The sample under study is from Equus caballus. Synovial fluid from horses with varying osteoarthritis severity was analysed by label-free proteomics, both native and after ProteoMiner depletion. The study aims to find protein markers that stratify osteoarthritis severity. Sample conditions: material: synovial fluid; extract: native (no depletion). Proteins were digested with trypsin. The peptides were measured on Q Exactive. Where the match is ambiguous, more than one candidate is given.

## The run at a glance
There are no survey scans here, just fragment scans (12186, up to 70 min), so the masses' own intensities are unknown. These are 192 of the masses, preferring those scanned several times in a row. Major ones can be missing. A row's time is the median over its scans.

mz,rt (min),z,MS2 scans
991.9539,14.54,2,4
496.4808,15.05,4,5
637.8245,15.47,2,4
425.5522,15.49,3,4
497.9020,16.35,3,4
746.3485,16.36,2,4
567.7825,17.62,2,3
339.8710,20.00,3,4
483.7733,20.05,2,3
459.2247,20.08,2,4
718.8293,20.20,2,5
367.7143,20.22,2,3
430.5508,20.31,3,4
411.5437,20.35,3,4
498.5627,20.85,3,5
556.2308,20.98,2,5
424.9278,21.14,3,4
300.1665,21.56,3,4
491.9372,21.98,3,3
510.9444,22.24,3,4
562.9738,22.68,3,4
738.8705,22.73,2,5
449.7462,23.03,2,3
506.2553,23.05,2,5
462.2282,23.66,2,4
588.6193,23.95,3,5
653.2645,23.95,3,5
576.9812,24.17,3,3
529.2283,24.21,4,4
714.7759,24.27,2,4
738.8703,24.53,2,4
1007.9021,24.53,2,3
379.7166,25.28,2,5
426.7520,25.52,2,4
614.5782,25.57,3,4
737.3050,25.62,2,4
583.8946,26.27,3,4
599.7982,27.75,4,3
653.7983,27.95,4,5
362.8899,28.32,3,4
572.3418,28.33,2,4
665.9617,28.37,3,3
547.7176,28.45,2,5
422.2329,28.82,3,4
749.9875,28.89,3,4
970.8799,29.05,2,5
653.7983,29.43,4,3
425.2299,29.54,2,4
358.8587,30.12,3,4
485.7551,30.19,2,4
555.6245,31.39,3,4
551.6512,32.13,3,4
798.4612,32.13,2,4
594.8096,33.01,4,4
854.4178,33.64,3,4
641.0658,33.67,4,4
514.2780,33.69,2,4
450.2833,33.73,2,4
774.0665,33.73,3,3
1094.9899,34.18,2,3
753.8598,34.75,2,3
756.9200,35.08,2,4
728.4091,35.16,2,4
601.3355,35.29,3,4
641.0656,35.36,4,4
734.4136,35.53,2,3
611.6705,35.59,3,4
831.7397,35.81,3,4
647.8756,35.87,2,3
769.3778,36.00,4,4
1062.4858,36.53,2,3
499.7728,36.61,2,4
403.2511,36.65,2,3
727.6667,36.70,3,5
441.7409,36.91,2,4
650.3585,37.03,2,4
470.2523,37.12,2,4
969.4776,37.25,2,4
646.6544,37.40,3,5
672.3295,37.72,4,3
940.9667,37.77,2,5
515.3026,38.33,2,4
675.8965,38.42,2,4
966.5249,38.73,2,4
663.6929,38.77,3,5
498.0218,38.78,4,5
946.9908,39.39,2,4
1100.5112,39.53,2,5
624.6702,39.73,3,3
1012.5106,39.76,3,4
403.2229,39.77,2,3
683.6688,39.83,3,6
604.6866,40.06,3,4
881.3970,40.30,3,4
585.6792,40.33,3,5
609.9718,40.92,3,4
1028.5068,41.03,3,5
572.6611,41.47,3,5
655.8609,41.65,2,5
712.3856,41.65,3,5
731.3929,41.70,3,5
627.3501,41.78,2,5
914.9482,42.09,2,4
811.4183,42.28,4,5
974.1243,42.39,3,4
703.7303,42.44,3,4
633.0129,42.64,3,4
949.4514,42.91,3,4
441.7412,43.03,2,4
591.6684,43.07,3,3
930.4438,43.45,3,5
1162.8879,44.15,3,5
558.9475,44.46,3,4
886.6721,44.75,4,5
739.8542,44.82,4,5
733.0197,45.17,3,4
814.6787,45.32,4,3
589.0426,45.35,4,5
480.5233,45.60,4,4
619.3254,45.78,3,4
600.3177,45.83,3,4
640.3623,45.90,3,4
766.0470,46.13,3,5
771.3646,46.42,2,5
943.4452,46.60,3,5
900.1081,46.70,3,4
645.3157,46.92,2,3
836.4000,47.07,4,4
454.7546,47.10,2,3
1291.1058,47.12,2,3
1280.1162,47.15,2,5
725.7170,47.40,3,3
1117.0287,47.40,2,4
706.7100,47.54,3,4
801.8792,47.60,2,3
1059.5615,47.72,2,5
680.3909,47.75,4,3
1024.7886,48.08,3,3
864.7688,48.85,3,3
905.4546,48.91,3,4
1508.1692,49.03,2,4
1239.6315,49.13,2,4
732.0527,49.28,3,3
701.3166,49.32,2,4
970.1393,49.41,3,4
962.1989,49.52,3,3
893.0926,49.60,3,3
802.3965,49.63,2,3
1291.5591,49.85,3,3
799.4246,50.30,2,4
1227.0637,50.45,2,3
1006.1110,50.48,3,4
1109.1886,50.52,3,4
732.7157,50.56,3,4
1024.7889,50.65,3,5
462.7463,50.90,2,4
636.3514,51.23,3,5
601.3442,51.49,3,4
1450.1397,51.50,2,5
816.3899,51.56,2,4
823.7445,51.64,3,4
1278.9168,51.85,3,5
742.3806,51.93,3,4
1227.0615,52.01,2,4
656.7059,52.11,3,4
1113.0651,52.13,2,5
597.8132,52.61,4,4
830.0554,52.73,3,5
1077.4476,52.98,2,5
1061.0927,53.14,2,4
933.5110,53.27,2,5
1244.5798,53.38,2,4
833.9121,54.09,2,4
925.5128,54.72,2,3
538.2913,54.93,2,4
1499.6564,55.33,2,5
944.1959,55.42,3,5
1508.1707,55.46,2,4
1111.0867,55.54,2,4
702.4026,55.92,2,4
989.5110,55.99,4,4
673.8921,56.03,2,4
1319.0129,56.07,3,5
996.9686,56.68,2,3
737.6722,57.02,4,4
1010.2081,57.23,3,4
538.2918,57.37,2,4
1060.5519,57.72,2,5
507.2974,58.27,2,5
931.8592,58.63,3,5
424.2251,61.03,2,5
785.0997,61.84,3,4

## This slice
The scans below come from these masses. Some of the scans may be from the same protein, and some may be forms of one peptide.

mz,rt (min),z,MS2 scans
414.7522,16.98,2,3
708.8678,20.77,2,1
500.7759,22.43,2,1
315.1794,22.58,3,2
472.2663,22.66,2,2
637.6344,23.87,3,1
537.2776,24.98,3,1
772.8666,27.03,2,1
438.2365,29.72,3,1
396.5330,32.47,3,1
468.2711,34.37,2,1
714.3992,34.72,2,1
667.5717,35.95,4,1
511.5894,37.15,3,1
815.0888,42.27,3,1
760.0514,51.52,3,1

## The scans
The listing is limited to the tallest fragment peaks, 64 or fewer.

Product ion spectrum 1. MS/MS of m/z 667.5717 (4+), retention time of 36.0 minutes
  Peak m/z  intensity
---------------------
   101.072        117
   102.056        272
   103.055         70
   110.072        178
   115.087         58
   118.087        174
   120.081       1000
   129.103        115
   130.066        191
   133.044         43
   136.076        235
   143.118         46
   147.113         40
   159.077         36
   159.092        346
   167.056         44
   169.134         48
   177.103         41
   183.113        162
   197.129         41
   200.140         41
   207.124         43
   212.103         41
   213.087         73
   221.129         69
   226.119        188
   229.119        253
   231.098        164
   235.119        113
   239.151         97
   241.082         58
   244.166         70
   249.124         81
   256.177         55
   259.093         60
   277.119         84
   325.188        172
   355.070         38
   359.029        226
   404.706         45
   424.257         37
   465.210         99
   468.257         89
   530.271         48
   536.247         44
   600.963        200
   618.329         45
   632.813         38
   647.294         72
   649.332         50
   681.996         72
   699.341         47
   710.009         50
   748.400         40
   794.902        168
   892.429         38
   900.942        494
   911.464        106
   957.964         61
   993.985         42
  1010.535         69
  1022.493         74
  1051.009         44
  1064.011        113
Annotation: 102.056 -> imm E, 110.072 -> imm H, 118.087 -> y1, 120.081 -> imm F, 159.077 -> GT internal, 159.092 -> imm W, 212.103 -> NP internal, 213.087 -> PD internal, 221.129 -> TF-CO internal, 226.119 -> b4-NH3^2, 229.119 -> y2-H2O, 231.098 -> EE-CO internal, 239.151 -> b2-NH3, 241.082 -> EE-H2O internal, 249.124 -> TF internal, 256.177 -> b2, 259.093 -> EE internal, 277.119 -> FE internal, 325.188 -> PIN internal, 468.257 -> b4, 530.271 -> b15^3, 600.963 -> b17^3, 632.813 -> b12^2, 681.996 -> b19^3, 699.341 -> b7, 794.902 -> b15^2, 892.429 -> b17-NH3^2, 900.942 -> b17^2, 993.985 -> b18^2, 1022.493 -> b19^2, 1064.011 -> b20-H2O^2
Leading candidate: VRPDSSGHGNTRPINPDWGTFEEV [fairly high, 90%]
From: Fibrinogen alpha chain (FGA, A0A3Q2HTG2)

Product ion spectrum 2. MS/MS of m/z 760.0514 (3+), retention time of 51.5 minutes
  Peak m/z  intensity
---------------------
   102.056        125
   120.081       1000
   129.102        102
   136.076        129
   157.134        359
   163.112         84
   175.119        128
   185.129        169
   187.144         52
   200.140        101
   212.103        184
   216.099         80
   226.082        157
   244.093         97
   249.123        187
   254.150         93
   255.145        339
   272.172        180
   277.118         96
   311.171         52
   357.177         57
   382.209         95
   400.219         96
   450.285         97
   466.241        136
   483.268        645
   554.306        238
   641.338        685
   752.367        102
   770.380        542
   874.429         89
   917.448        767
Annotation: 102.056 -> imm E, 120.081 -> imm F, 136.076 -> imm Y, 157.134 -> a2, 175.119 -> y1, 185.129 -> b2, 212.103 -> PN internal, 216.099 -> GSA internal, 226.082 -> EN-H2O internal, 244.093 -> EN internal, 249.123 -> FE-CO internal, 255.145 -> y2-NH3, 272.172 -> y2, 277.118 -> FE internal, 311.171 -> b4-H2O, 357.177 -> IEN internal, 382.209 -> b5-H2O, 400.219 -> b5, 466.241 -> y4-NH3, 483.268 -> y4, 554.306 -> y5, 641.338 -> y6, 752.367 -> y7-H2O, 770.380 -> y7, 874.429 -> b9-H2O, 917.448 -> y8
Leading candidate: ALGSAIDYTIENIFESAPNPR [fairly high, 90%]
From: Collagen alpha-3(VI) chain (COL6A3, A0A5F5PTP6)

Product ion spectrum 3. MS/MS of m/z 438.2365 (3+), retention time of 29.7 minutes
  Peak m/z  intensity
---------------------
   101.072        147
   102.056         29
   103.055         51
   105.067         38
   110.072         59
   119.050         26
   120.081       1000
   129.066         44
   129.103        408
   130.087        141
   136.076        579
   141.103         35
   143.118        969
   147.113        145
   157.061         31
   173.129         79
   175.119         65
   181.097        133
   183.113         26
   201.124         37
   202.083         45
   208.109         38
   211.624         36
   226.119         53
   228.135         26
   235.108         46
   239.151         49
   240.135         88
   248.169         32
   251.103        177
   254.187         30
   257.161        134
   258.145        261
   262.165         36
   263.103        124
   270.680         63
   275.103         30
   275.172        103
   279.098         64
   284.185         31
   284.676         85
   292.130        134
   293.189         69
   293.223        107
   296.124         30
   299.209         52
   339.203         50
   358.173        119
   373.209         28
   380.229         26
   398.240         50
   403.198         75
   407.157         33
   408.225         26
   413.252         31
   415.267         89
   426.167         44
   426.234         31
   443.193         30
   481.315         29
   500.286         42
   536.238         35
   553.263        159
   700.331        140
Annotation: 101.072 -> imm Q, 120.081 -> imm F, 129.103 -> y1-H2O, 130.087 -> y1-NH3, 136.076 -> imm Y, 141.103 -> b2-H2O^2, 143.118 -> a1, 147.113 -> y1, 173.129 -> SL-CO internal, 183.113 -> SL-H2O internal, 201.124 -> SL internal, 202.083 -> NS internal, 235.108 -> FD-CO internal, 251.103 -> DY-CO internal, 257.161 -> y2-H2O, 258.145 -> y2-NH3, 263.103 -> FD internal, 275.172 -> y2, 279.098 -> DY internal, 292.130 -> YQ internal, 299.209 -> b2, 407.157 -> DYQ internal, 413.252 -> b3, 426.167 -> FDY internal, 500.286 -> b4, 536.238 -> y4-NH3, 553.263 -> y4, 700.331 -> y5
Leading candidate: (cam)-LKNSLFDYQK [low, 50%]; LK(cam)NSLFDYQK [very low, 25%]; another sequence or form [very low, 25%]
From: Fibrinogen alpha chain (FGA, A0A3Q2HTG2), if the peptide is right

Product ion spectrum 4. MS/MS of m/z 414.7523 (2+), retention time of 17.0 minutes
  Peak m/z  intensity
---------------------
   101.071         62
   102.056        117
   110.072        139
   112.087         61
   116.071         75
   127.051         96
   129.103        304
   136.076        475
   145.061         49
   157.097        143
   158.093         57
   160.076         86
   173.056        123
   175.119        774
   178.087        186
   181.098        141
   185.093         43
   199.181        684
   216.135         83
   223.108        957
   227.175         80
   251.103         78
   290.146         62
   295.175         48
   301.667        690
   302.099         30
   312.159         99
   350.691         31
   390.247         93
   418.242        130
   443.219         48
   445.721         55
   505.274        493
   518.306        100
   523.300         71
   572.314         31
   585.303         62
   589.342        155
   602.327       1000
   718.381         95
Annotation: 112.087 -> imm R-NH3, 157.097 -> PS-CO internal, 158.093 -> y1-NH3, 175.119 -> y1, 185.093 -> PS internal, 199.181 -> a2, 216.135 -> SK internal, 227.175 -> b2, 290.146 -> y2, 301.667 -> y5^2, 418.242 -> y3, 505.274 -> y4, 585.303 -> y5-NH3, 602.327 -> y5
Leading candidate: LLPSKDR [high, 99%]
From: Fibrinogen alpha chain (FGA, A0A3Q2HTG2)

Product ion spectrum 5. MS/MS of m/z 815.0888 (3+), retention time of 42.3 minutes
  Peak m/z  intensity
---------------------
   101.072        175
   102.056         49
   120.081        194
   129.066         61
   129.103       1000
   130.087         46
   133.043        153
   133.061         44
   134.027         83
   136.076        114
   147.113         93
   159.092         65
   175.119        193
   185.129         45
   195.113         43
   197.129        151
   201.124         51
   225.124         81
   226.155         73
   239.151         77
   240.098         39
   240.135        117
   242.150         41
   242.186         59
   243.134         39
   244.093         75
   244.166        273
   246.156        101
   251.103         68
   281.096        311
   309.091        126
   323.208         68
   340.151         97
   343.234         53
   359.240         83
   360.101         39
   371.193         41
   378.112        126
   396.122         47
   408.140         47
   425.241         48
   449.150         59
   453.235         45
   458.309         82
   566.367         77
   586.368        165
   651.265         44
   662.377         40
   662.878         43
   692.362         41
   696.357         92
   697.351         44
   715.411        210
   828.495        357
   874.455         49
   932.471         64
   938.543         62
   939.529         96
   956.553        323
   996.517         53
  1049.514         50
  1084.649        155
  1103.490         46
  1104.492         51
Annotation: 101.072 -> imm Q, 102.056 -> imm E, 136.076 -> imm Y, 175.119 -> y1, 197.129 -> a2, 225.124 -> b2, 246.156 -> y2, 340.151 -> b3, 359.240 -> y3, 371.193 -> QLE internal, 408.140 -> DYE internal, 425.241 -> a4, 453.235 -> b4, 458.309 -> y4, 586.368 -> y5, 662.377 -> y11-NH3^2, 662.878 -> y11-NH3^2 M+1, 696.357 -> b6, 715.411 -> y6, 828.495 -> y7, 874.455 -> y14^2, 938.543 -> y8-H2O, 939.529 -> y8-NH3, 956.553 -> y8, 1084.649 -> y9, 1103.490 -> b9, 1104.492 -> b9 M+1
Leading candidate: (pyro)-QIDLKDYEDQQKQLEQVIAR [high, 99%]
From: Fibrinogen alpha chain (FGA, A0A3Q2HTG2)

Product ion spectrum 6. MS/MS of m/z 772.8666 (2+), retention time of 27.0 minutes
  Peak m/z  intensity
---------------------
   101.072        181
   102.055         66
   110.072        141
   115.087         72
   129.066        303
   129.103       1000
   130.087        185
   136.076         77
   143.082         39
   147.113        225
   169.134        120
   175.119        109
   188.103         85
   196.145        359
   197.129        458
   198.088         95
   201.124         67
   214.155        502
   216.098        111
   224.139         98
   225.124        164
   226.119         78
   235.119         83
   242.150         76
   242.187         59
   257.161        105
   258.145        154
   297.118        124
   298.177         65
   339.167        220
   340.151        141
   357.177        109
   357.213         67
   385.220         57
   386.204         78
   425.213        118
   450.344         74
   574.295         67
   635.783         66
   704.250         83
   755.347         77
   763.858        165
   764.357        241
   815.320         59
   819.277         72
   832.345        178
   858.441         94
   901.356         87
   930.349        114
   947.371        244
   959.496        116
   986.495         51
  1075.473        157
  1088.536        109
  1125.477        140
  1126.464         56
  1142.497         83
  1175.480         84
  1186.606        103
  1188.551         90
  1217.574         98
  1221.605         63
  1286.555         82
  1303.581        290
Annotation: 101.072 -> a1, 129.103 -> y1-H2O, 130.087 -> y1-NH3, 136.076 -> imm Y, 147.113 -> y1, 214.155 -> a2, 224.139 -> b2-H2O, 225.124 -> b2-NH3, 242.150 -> b2, 242.187 -> LK internal, 257.161 -> y2-H2O, 258.145 -> y2-NH3, 339.167 -> b3-H2O, 340.151 -> b3-NH3, 357.177 -> b3, 357.213 -> DLK internal, 385.220 -> y3-H2O, 386.204 -> y3-NH3, 635.783 -> b10^2, 763.858 -> precursor-H2O^2, 764.357 -> precursor-NH3^2, 815.320 -> y6-NH3, 832.345 -> y6, 858.441 -> b7-H2O, 930.349 -> y7-NH3, 947.371 -> y7, 1075.473 -> y8, 1125.477 -> b9-NH3, 1142.497 -> b9, 1188.551 -> y9, 1286.555 -> y10-NH3, 1303.581 -> y10
Leading candidate: QIDLKDYEDQQK, carrying a sodium ion in place of a proton (+21.982 Da) at an undetermined site [fairly high, 90%]
From: Fibrinogen alpha chain (FGA, A0A3Q2HTG2)

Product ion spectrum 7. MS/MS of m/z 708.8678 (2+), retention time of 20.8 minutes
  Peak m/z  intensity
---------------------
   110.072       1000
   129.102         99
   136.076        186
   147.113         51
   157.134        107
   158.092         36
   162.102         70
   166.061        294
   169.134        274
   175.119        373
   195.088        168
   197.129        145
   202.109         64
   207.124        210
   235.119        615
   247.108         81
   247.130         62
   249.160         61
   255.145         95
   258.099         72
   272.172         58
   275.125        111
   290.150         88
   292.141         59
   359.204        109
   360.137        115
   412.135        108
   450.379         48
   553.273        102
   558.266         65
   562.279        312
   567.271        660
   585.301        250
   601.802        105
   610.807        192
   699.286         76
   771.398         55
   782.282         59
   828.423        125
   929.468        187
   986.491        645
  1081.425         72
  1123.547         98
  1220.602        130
Annotation: 110.072 -> imm H, 158.092 -> y1-NH3, 169.134 -> a2, 175.119 -> y1, 195.088 -> HG internal, 197.129 -> b2, 207.124 -> PH-CO internal, 235.119 -> PH internal, 255.145 -> y2-NH3, 272.172 -> y2, 292.141 -> PHG internal, 359.204 -> y3, 553.273 -> y11-H2O^2, 562.279 -> y11^2, 585.301 -> y5, 601.802 -> y12-H2O^2, 610.807 -> y12^2, 771.398 -> y7, 828.423 -> y8, 986.491 -> y10, 1123.547 -> y11, 1220.602 -> y12
Leading candidate: PVPHGTGSVPESPR [high, 99%]
From: Fibrinogen alpha chain (FGA, A0A3Q2HTG2)

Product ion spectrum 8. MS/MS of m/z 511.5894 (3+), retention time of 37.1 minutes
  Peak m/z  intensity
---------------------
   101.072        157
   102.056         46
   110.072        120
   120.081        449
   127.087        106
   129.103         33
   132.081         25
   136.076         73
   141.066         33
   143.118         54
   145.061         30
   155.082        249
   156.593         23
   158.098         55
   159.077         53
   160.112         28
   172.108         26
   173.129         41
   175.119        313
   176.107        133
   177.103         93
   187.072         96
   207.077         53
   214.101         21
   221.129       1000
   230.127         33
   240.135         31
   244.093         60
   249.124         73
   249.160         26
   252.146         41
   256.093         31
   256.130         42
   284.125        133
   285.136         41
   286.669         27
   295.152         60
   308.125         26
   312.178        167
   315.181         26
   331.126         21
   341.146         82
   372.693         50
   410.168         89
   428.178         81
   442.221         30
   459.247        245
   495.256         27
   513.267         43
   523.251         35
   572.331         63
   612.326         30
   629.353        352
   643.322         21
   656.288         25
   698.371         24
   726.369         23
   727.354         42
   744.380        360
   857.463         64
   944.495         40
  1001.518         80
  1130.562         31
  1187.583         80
Annotation: 102.056 -> imm E, 110.072 -> imm H, 120.081 -> imm F, 127.087 -> PG-CO internal, 145.061 -> GS internal, 155.082 -> PG internal, 156.593 -> y2^2, 159.077 -> GE-CO internal, 175.119 -> y1, 187.072 -> GE internal, 221.129 -> a2, 230.127 -> y3^2, 244.093 -> GEG internal, 249.124 -> b2, 284.125 -> PGE internal, 285.136 -> FH internal, 286.669 -> y4^2, 295.152 -> y2-NH3, 312.178 -> y2, 315.181 -> y5^2, 331.126 -> GEGS internal, 341.146 -> PGEG internal, 372.693 -> y6^2, 428.178 -> PGEGS internal, 442.221 -> y3-NH3, 459.247 -> y3, 572.331 -> y4, 612.326 -> y5-NH3, 629.353 -> y5, 726.369 -> y6-H2O, 727.354 -> y6-NH3, 744.380 -> y6, 857.463 -> y7, 944.495 -> y8, 1001.518 -> y9, 1130.562 -> y10, 1187.583 -> y11
Leading candidate: TFPGEGSLDGLFHR [high, 99%]
From: Fibrinogen alpha chain (FGA, A0A3Q2HTG2)

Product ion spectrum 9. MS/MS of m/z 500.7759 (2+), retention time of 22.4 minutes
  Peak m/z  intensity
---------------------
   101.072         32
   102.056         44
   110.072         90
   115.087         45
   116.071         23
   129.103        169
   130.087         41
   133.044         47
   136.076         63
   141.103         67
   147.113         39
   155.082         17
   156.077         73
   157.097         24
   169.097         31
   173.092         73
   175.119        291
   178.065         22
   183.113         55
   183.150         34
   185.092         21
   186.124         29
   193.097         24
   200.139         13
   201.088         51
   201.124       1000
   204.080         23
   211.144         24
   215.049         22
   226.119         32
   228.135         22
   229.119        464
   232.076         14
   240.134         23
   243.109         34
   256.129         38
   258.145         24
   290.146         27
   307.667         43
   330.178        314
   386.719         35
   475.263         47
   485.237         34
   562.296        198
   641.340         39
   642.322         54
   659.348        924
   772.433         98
Annotation: 157.097 -> PS-CO internal, 175.119 -> y1, 183.150 -> LP-CO internal, 185.092 -> PS internal, 201.124 -> a2, 211.144 -> LP internal, 229.119 -> b2, 290.146 -> y2, 330.178 -> y5^2, 386.719 -> y6^2, 475.263 -> y3, 485.237 -> PSK(cam)D internal, 562.296 -> y4, 641.340 -> y5-H2O, 642.322 -> y5-NH3, 659.348 -> y5, 772.433 -> y6
Leading candidate: DLLPSK(cam)DR [medium, 70%]; another sequence or form [very low, 30%]
From: Fibrinogen alpha chain (FGA, A0A3Q2HTG2), if the peptide is right

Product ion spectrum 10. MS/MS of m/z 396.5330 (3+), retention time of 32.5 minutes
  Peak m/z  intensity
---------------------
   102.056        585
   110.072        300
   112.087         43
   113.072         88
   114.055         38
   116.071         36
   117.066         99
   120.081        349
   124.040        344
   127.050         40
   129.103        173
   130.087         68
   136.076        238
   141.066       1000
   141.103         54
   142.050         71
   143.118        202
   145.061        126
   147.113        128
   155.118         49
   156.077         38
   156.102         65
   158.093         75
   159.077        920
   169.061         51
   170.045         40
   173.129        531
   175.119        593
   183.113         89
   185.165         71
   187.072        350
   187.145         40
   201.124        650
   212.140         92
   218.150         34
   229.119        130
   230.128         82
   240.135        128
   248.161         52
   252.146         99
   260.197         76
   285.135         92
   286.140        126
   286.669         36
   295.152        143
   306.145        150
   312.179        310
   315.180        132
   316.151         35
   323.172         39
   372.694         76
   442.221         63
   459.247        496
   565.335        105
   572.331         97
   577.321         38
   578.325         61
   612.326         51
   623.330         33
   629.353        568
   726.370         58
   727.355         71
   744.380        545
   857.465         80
Compared with scan 8, the neutral mass is about 345.17 Da lighter. The peaks in common include that scan's y3^2, y4, y4^2, y5, y5^2, y6, y6^2 and y7.
Annotation: 102.056 -> imm E, 110.072 -> imm H, 112.087 -> imm R-NH3, 117.066 -> GS-CO internal, 120.081 -> imm F, 127.050 -> GS-H2O internal, 145.061 -> GS internal, 158.093 -> y1-NH3, 159.077 -> a2, 169.061 -> b2-H2O, 173.129 -> SL-CO internal, 175.119 -> y1, 183.113 -> SL-H2O internal, 187.072 -> b2, 201.124 -> SL internal, 229.119 -> LD internal, 230.128 -> y3^2, 285.135 -> FH internal, 286.140 -> LDG internal, 286.669 -> y4^2, 295.152 -> y2-NH3, 312.179 -> y2, 315.180 -> y5^2, 316.151 -> SLD internal, 372.694 -> y6^2, 442.221 -> y3-NH3, 459.247 -> y3, 572.331 -> y4, 612.326 -> y5-NH3, 629.353 -> y5, 726.370 -> y6-H2O, 727.355 -> y6-NH3, 744.380 -> y6, 857.465 -> y7
Leading candidate: GEGSLDGLFHR [high, 99%]
From: Fibrinogen alpha chain (FGA, A0A3Q2HTG2)

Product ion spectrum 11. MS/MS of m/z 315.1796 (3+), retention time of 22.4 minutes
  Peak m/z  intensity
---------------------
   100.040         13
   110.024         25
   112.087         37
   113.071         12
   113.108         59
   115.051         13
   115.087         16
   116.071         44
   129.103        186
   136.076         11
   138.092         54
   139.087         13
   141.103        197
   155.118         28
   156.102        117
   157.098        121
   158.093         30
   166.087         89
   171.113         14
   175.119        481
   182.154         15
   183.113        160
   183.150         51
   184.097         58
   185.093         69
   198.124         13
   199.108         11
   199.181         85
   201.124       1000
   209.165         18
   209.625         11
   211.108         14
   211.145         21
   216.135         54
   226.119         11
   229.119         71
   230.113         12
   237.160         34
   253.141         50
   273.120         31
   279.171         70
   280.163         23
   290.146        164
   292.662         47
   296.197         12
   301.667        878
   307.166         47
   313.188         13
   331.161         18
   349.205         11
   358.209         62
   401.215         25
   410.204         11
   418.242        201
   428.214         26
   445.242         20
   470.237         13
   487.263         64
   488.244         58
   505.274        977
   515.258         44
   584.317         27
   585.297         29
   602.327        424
Compared with scan 4, this peptide measures about 115.03 Da heavier. Recurring here: that scan's y1, y2, y3, y4, y5 and y5^2.
Annotation: 112.087 -> imm R-NH3, 157.098 -> PS-CO internal, 158.093 -> y1-NH3, 175.119 -> y1, 183.150 -> LP-CO internal, 185.093 -> PS internal, 198.124 -> SK-H2O internal, 201.124 -> a2, 209.625 -> y3^2, 211.108 -> b2-H2O, 211.145 -> LP internal, 216.135 -> SK internal, 229.119 -> b2, 253.141 -> y4^2, 273.120 -> y2-NH3, 290.146 -> y2, 292.662 -> y5-H2O^2, 301.667 -> y5^2, 313.188 -> PSK internal, 331.161 -> SKD internal, 349.205 -> y6-H2O^2, 358.209 -> y6^2, 401.215 -> y3-NH3, 418.242 -> y3, 428.214 -> PSKD internal, 487.263 -> y4-H2O, 488.244 -> y4-NH3, 505.274 -> y4, 584.317 -> y5-H2O, 585.297 -> y5-NH3, 602.327 -> y5
Leading candidate: DLLPSKDR [high, 99%]
From: Fibrinogen alpha chain (FGA, A0A3Q2HTG2)

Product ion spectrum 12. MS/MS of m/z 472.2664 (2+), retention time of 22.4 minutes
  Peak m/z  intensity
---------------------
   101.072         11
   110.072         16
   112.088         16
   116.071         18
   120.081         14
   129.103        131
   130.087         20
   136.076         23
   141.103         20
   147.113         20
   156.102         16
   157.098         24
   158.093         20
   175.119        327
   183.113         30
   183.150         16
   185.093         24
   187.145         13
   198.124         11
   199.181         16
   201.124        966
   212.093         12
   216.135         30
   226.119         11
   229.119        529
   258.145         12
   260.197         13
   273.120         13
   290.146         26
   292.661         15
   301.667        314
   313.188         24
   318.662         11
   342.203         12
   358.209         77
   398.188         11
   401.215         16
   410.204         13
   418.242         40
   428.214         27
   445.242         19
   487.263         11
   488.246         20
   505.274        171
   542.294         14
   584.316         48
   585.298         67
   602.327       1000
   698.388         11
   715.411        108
The same neutral mass as scan 11, at another charge and at about the same time. Shared peaks include scan 11's b2, y1, y2, y3, y4, y5, y5^2 and y6^2.
Annotation: 112.088 -> imm R-NH3, 157.098 -> PS-CO internal, 158.093 -> y1-NH3, 175.119 -> y1, 185.093 -> PS internal, 198.124 -> SK-H2O internal, 201.124 -> a2, 216.135 -> SK internal, 229.119 -> b2, 273.120 -> y2-NH3, 290.146 -> y2, 292.661 -> y5-H2O^2, 301.667 -> y5^2, 313.188 -> PSK internal, 342.203 -> b3, 358.209 -> y6^2, 401.215 -> y3-NH3, 418.242 -> y3, 428.214 -> PSKD internal, 487.263 -> y4-H2O, 488.246 -> y4-NH3, 505.274 -> y4, 584.316 -> y5-H2O, 585.298 -> y5-NH3, 602.327 -> y5, 698.388 -> y6-NH3, 715.411 -> y6
Leading candidate: DLLPSKDR [high, 99%]
From: Fibrinogen alpha chain (FGA, A0A3Q2HTG2)

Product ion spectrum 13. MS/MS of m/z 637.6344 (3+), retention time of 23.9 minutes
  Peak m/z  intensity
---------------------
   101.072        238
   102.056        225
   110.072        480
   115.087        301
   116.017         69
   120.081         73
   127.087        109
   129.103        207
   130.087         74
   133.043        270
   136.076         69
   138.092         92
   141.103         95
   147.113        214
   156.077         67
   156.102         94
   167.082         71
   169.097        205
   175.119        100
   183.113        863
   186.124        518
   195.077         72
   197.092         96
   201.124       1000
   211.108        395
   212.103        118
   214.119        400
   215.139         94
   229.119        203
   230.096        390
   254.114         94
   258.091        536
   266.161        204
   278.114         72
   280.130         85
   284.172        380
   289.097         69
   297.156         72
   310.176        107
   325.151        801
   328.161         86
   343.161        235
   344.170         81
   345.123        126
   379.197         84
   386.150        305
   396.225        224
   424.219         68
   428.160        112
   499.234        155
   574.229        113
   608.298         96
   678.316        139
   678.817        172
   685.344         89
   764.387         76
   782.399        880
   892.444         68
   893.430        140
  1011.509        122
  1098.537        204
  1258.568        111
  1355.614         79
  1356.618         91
Annotation: 101.072 -> imm Q, 102.056 -> a1, 110.072 -> imm H, 129.103 -> y1-H2O, 130.087 -> y1-NH3, 133.043 -> imm C(cam), 147.113 -> y1, 186.124 -> VN-CO internal, 201.124 -> a2, 211.108 -> b2-H2O, 212.103 -> NP internal, 214.119 -> VN internal, 229.119 -> b2, 230.096 -> PC(cam)-CO internal, 258.091 -> PC(cam) internal, 266.161 -> y2-H2O, 284.172 -> y2, 289.097 -> C(cam)Q internal, 325.151 -> b3-H2O, 328.161 -> NVN internal, 343.161 -> b3, 345.123 -> PC(cam)S internal, 386.150 -> QPC(cam) internal, 424.219 -> b4-H2O, 499.234 -> PC(cam)QL internal, 574.229 -> PC(cam)STQ internal, 678.316 -> y11^2, 678.817 -> y11^2 M+1, 685.344 -> y5, 782.399 -> y6, 893.430 -> y7-NH3, 1011.509 -> y8, 1098.537 -> y9, 1258.568 -> y10, 1355.614 -> y11, 1356.618 -> y11 M+1
Leading candidate: EVNVNPC(cam)STQPC(cam)QLHK [high, 99%]
From: NPC intracellular cholesterol transporter 2 (NPC2, F7CIW5)

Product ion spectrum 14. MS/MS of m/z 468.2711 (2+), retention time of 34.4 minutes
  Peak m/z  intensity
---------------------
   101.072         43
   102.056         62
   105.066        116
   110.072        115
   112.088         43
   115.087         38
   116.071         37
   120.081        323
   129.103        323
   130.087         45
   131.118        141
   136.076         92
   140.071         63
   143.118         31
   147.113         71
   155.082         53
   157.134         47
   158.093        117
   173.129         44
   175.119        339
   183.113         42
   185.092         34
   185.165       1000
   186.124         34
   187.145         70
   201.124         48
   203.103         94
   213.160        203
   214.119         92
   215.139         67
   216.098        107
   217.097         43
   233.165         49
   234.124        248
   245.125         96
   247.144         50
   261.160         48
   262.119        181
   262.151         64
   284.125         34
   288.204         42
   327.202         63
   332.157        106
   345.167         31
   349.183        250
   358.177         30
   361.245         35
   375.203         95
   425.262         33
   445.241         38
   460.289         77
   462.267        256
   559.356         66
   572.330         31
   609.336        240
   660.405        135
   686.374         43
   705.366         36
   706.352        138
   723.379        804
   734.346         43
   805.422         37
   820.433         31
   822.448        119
Annotation: 112.088 -> imm R-NH3, 120.081 -> imm F, 158.093 -> y1-NH3, 173.129 -> LS-CO internal, 175.119 -> y1, 183.113 -> LS-H2O internal, 185.165 -> a2, 186.124 -> VN-CO internal, 201.124 -> LS internal, 213.160 -> b2, 214.119 -> VN internal, 233.165 -> FL-CO internal, 234.124 -> NF-CO internal, 245.125 -> y2-NH3, 261.160 -> FL internal, 262.119 -> NF internal, 262.151 -> y2, 327.202 -> b3, 332.157 -> y3-NH3, 349.183 -> y3, 375.203 -> NFL internal, 445.241 -> y4-NH3, 462.267 -> y4, 609.336 -> y5, 705.366 -> y6-H2O, 706.352 -> y6-NH3, 723.379 -> y6, 805.422 -> y7-NH3, 822.448 -> y7
Leading candidate: LVNFLSSR [high, 99%]
From: Collagen alpha-3(VI) chain (COL6A3, A0A5F5PTP6)
Another precursor seems to contribute: LC(cam)TVATLR [z=2] - 288.204 -> y2, 460.289 -> y4, 559.356 -> y5, 660.405 -> y6, 820.433 -> y7

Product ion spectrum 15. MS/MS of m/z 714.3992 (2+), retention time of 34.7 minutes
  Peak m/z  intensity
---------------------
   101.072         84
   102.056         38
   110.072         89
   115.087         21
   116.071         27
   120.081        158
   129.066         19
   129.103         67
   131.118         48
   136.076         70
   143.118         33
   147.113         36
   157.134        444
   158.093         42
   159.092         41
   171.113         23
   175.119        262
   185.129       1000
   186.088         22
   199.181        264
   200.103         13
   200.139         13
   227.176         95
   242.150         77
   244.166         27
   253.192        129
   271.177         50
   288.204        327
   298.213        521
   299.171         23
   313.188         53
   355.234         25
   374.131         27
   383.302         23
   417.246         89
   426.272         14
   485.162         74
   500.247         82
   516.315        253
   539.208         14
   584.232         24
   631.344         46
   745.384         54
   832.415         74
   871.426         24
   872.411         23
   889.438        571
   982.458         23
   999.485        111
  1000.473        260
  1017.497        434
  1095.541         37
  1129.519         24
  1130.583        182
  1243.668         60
Annotation: 101.072 -> imm Q, 102.056 -> imm E, 157.134 -> a2, 158.093 -> y1-NH3, 175.119 -> y1, 185.129 -> b2, 186.088 -> QG internal, 199.181 -> LL-CO internal, 227.176 -> LL internal, 242.150 -> IQ internal, 271.177 -> y2-NH3, 288.204 -> y2, 298.213 -> b3, 299.171 -> IQG internal, 355.234 -> LIQ internal, 374.131 -> GSND internal, 417.246 -> y3, 500.247 -> y9-H2O^2, 516.315 -> y4, 631.344 -> y5, 745.384 -> y6, 832.415 -> y7, 871.426 -> y8-H2O, 872.411 -> y8-NH3, 889.438 -> y8, 999.485 -> y9-H2O, 1000.473 -> y9-NH3, 1017.497 -> y9, 1130.583 -> y10, 1243.668 -> y11
Leading candidate: ALLIQGSNDVEIR [high, 99%]
From: Collagen type II alpha 1 chain (COL2A1, A0A5F5PIB7)

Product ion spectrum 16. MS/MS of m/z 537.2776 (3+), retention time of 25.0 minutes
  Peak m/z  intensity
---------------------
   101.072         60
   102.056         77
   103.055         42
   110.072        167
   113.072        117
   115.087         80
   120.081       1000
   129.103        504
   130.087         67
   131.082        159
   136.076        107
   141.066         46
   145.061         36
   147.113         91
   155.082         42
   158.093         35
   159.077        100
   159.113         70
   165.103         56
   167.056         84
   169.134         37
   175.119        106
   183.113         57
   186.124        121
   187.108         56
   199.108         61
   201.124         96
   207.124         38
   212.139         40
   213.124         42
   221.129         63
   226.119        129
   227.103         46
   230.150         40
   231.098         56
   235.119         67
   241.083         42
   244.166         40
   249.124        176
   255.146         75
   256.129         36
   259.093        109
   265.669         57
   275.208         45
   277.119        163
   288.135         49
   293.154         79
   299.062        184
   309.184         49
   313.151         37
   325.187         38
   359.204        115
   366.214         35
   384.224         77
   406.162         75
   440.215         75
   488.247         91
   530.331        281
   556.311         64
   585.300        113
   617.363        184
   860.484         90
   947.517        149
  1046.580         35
Annotation: 102.056 -> imm E, 120.081 -> imm F, 129.103 -> y1-H2O, 130.087 -> y1-NH3, 131.082 -> a2, 141.066 -> b2-H2O, 147.113 -> y1, 159.077 -> b2, 256.129 -> PGT internal, 265.669 -> y5^2, 275.208 -> y2, 288.135 -> b3-H2O, 309.184 -> y6^2, 384.224 -> PGTK internal, 406.162 -> FEE internal, 530.331 -> y5, 617.363 -> y6, 860.484 -> y9, 947.517 -> y10, 1046.580 -> y11
Leading candidate: GTFEEVSGSVSPGTKK [high, 99%]
From: Fibrinogen alpha chain (FGA, A0A3Q2HTG2)

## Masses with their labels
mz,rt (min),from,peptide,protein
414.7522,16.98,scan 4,LLPSKDR,FGA
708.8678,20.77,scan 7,PVPHGTGSVPESPR,FGA
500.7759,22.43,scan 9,DLLPSK(cam)DR (uncertain),"FGA, if the peptide is right"
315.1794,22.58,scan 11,DLLPSKDR,FGA
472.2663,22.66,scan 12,DLLPSKDR,FGA
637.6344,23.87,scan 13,EVNVNPC(cam)STQPC(cam)QLHK,NPC2
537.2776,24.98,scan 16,GTFEEVSGSVSPGTKK,FGA
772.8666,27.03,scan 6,"QIDLKDYEDQQK and a sodium ion in place of a proton (+21.982 Da), position not fixed by the fragments",FGA
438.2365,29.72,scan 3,(cam)-LKNSLFDYQK (only a guess),"FGA, if the peptide is right"
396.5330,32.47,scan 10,GEGSLDGLFHR,FGA
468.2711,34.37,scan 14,LVNFLSSR,COL6A3
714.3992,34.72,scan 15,ALLIQGSNDVEIR,COL2A1
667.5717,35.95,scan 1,VRPDSSGHGNTRPINPDWGTFEEV,FGA
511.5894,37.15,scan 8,TFPGEGSLDGLFHR,FGA
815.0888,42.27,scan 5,(pyro)-QIDLKDYEDQQKQLEQVIAR,FGA
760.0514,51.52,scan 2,ALGSAIDYTIENIFESAPNPR,COL6A3

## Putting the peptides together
- Scans 1, 4, 5, 6, 7, 8, 10, 11, 12 and 16: 9 peptides of Fibrinogen alpha chain (FGA, A0A3Q2HTG2). These scans cover residues 188-215, 271-284, 499-532 and 608-621 of its 733 residues. Scans 3 and 9 may belong here too.
- Scans 2 and 14: 2 peptides of Collagen alpha-3(VI) chain (COL6A3, A0A5F5PTP6). These scans cover residues 2804-2811 and 2820-2840 of its 3273 residues.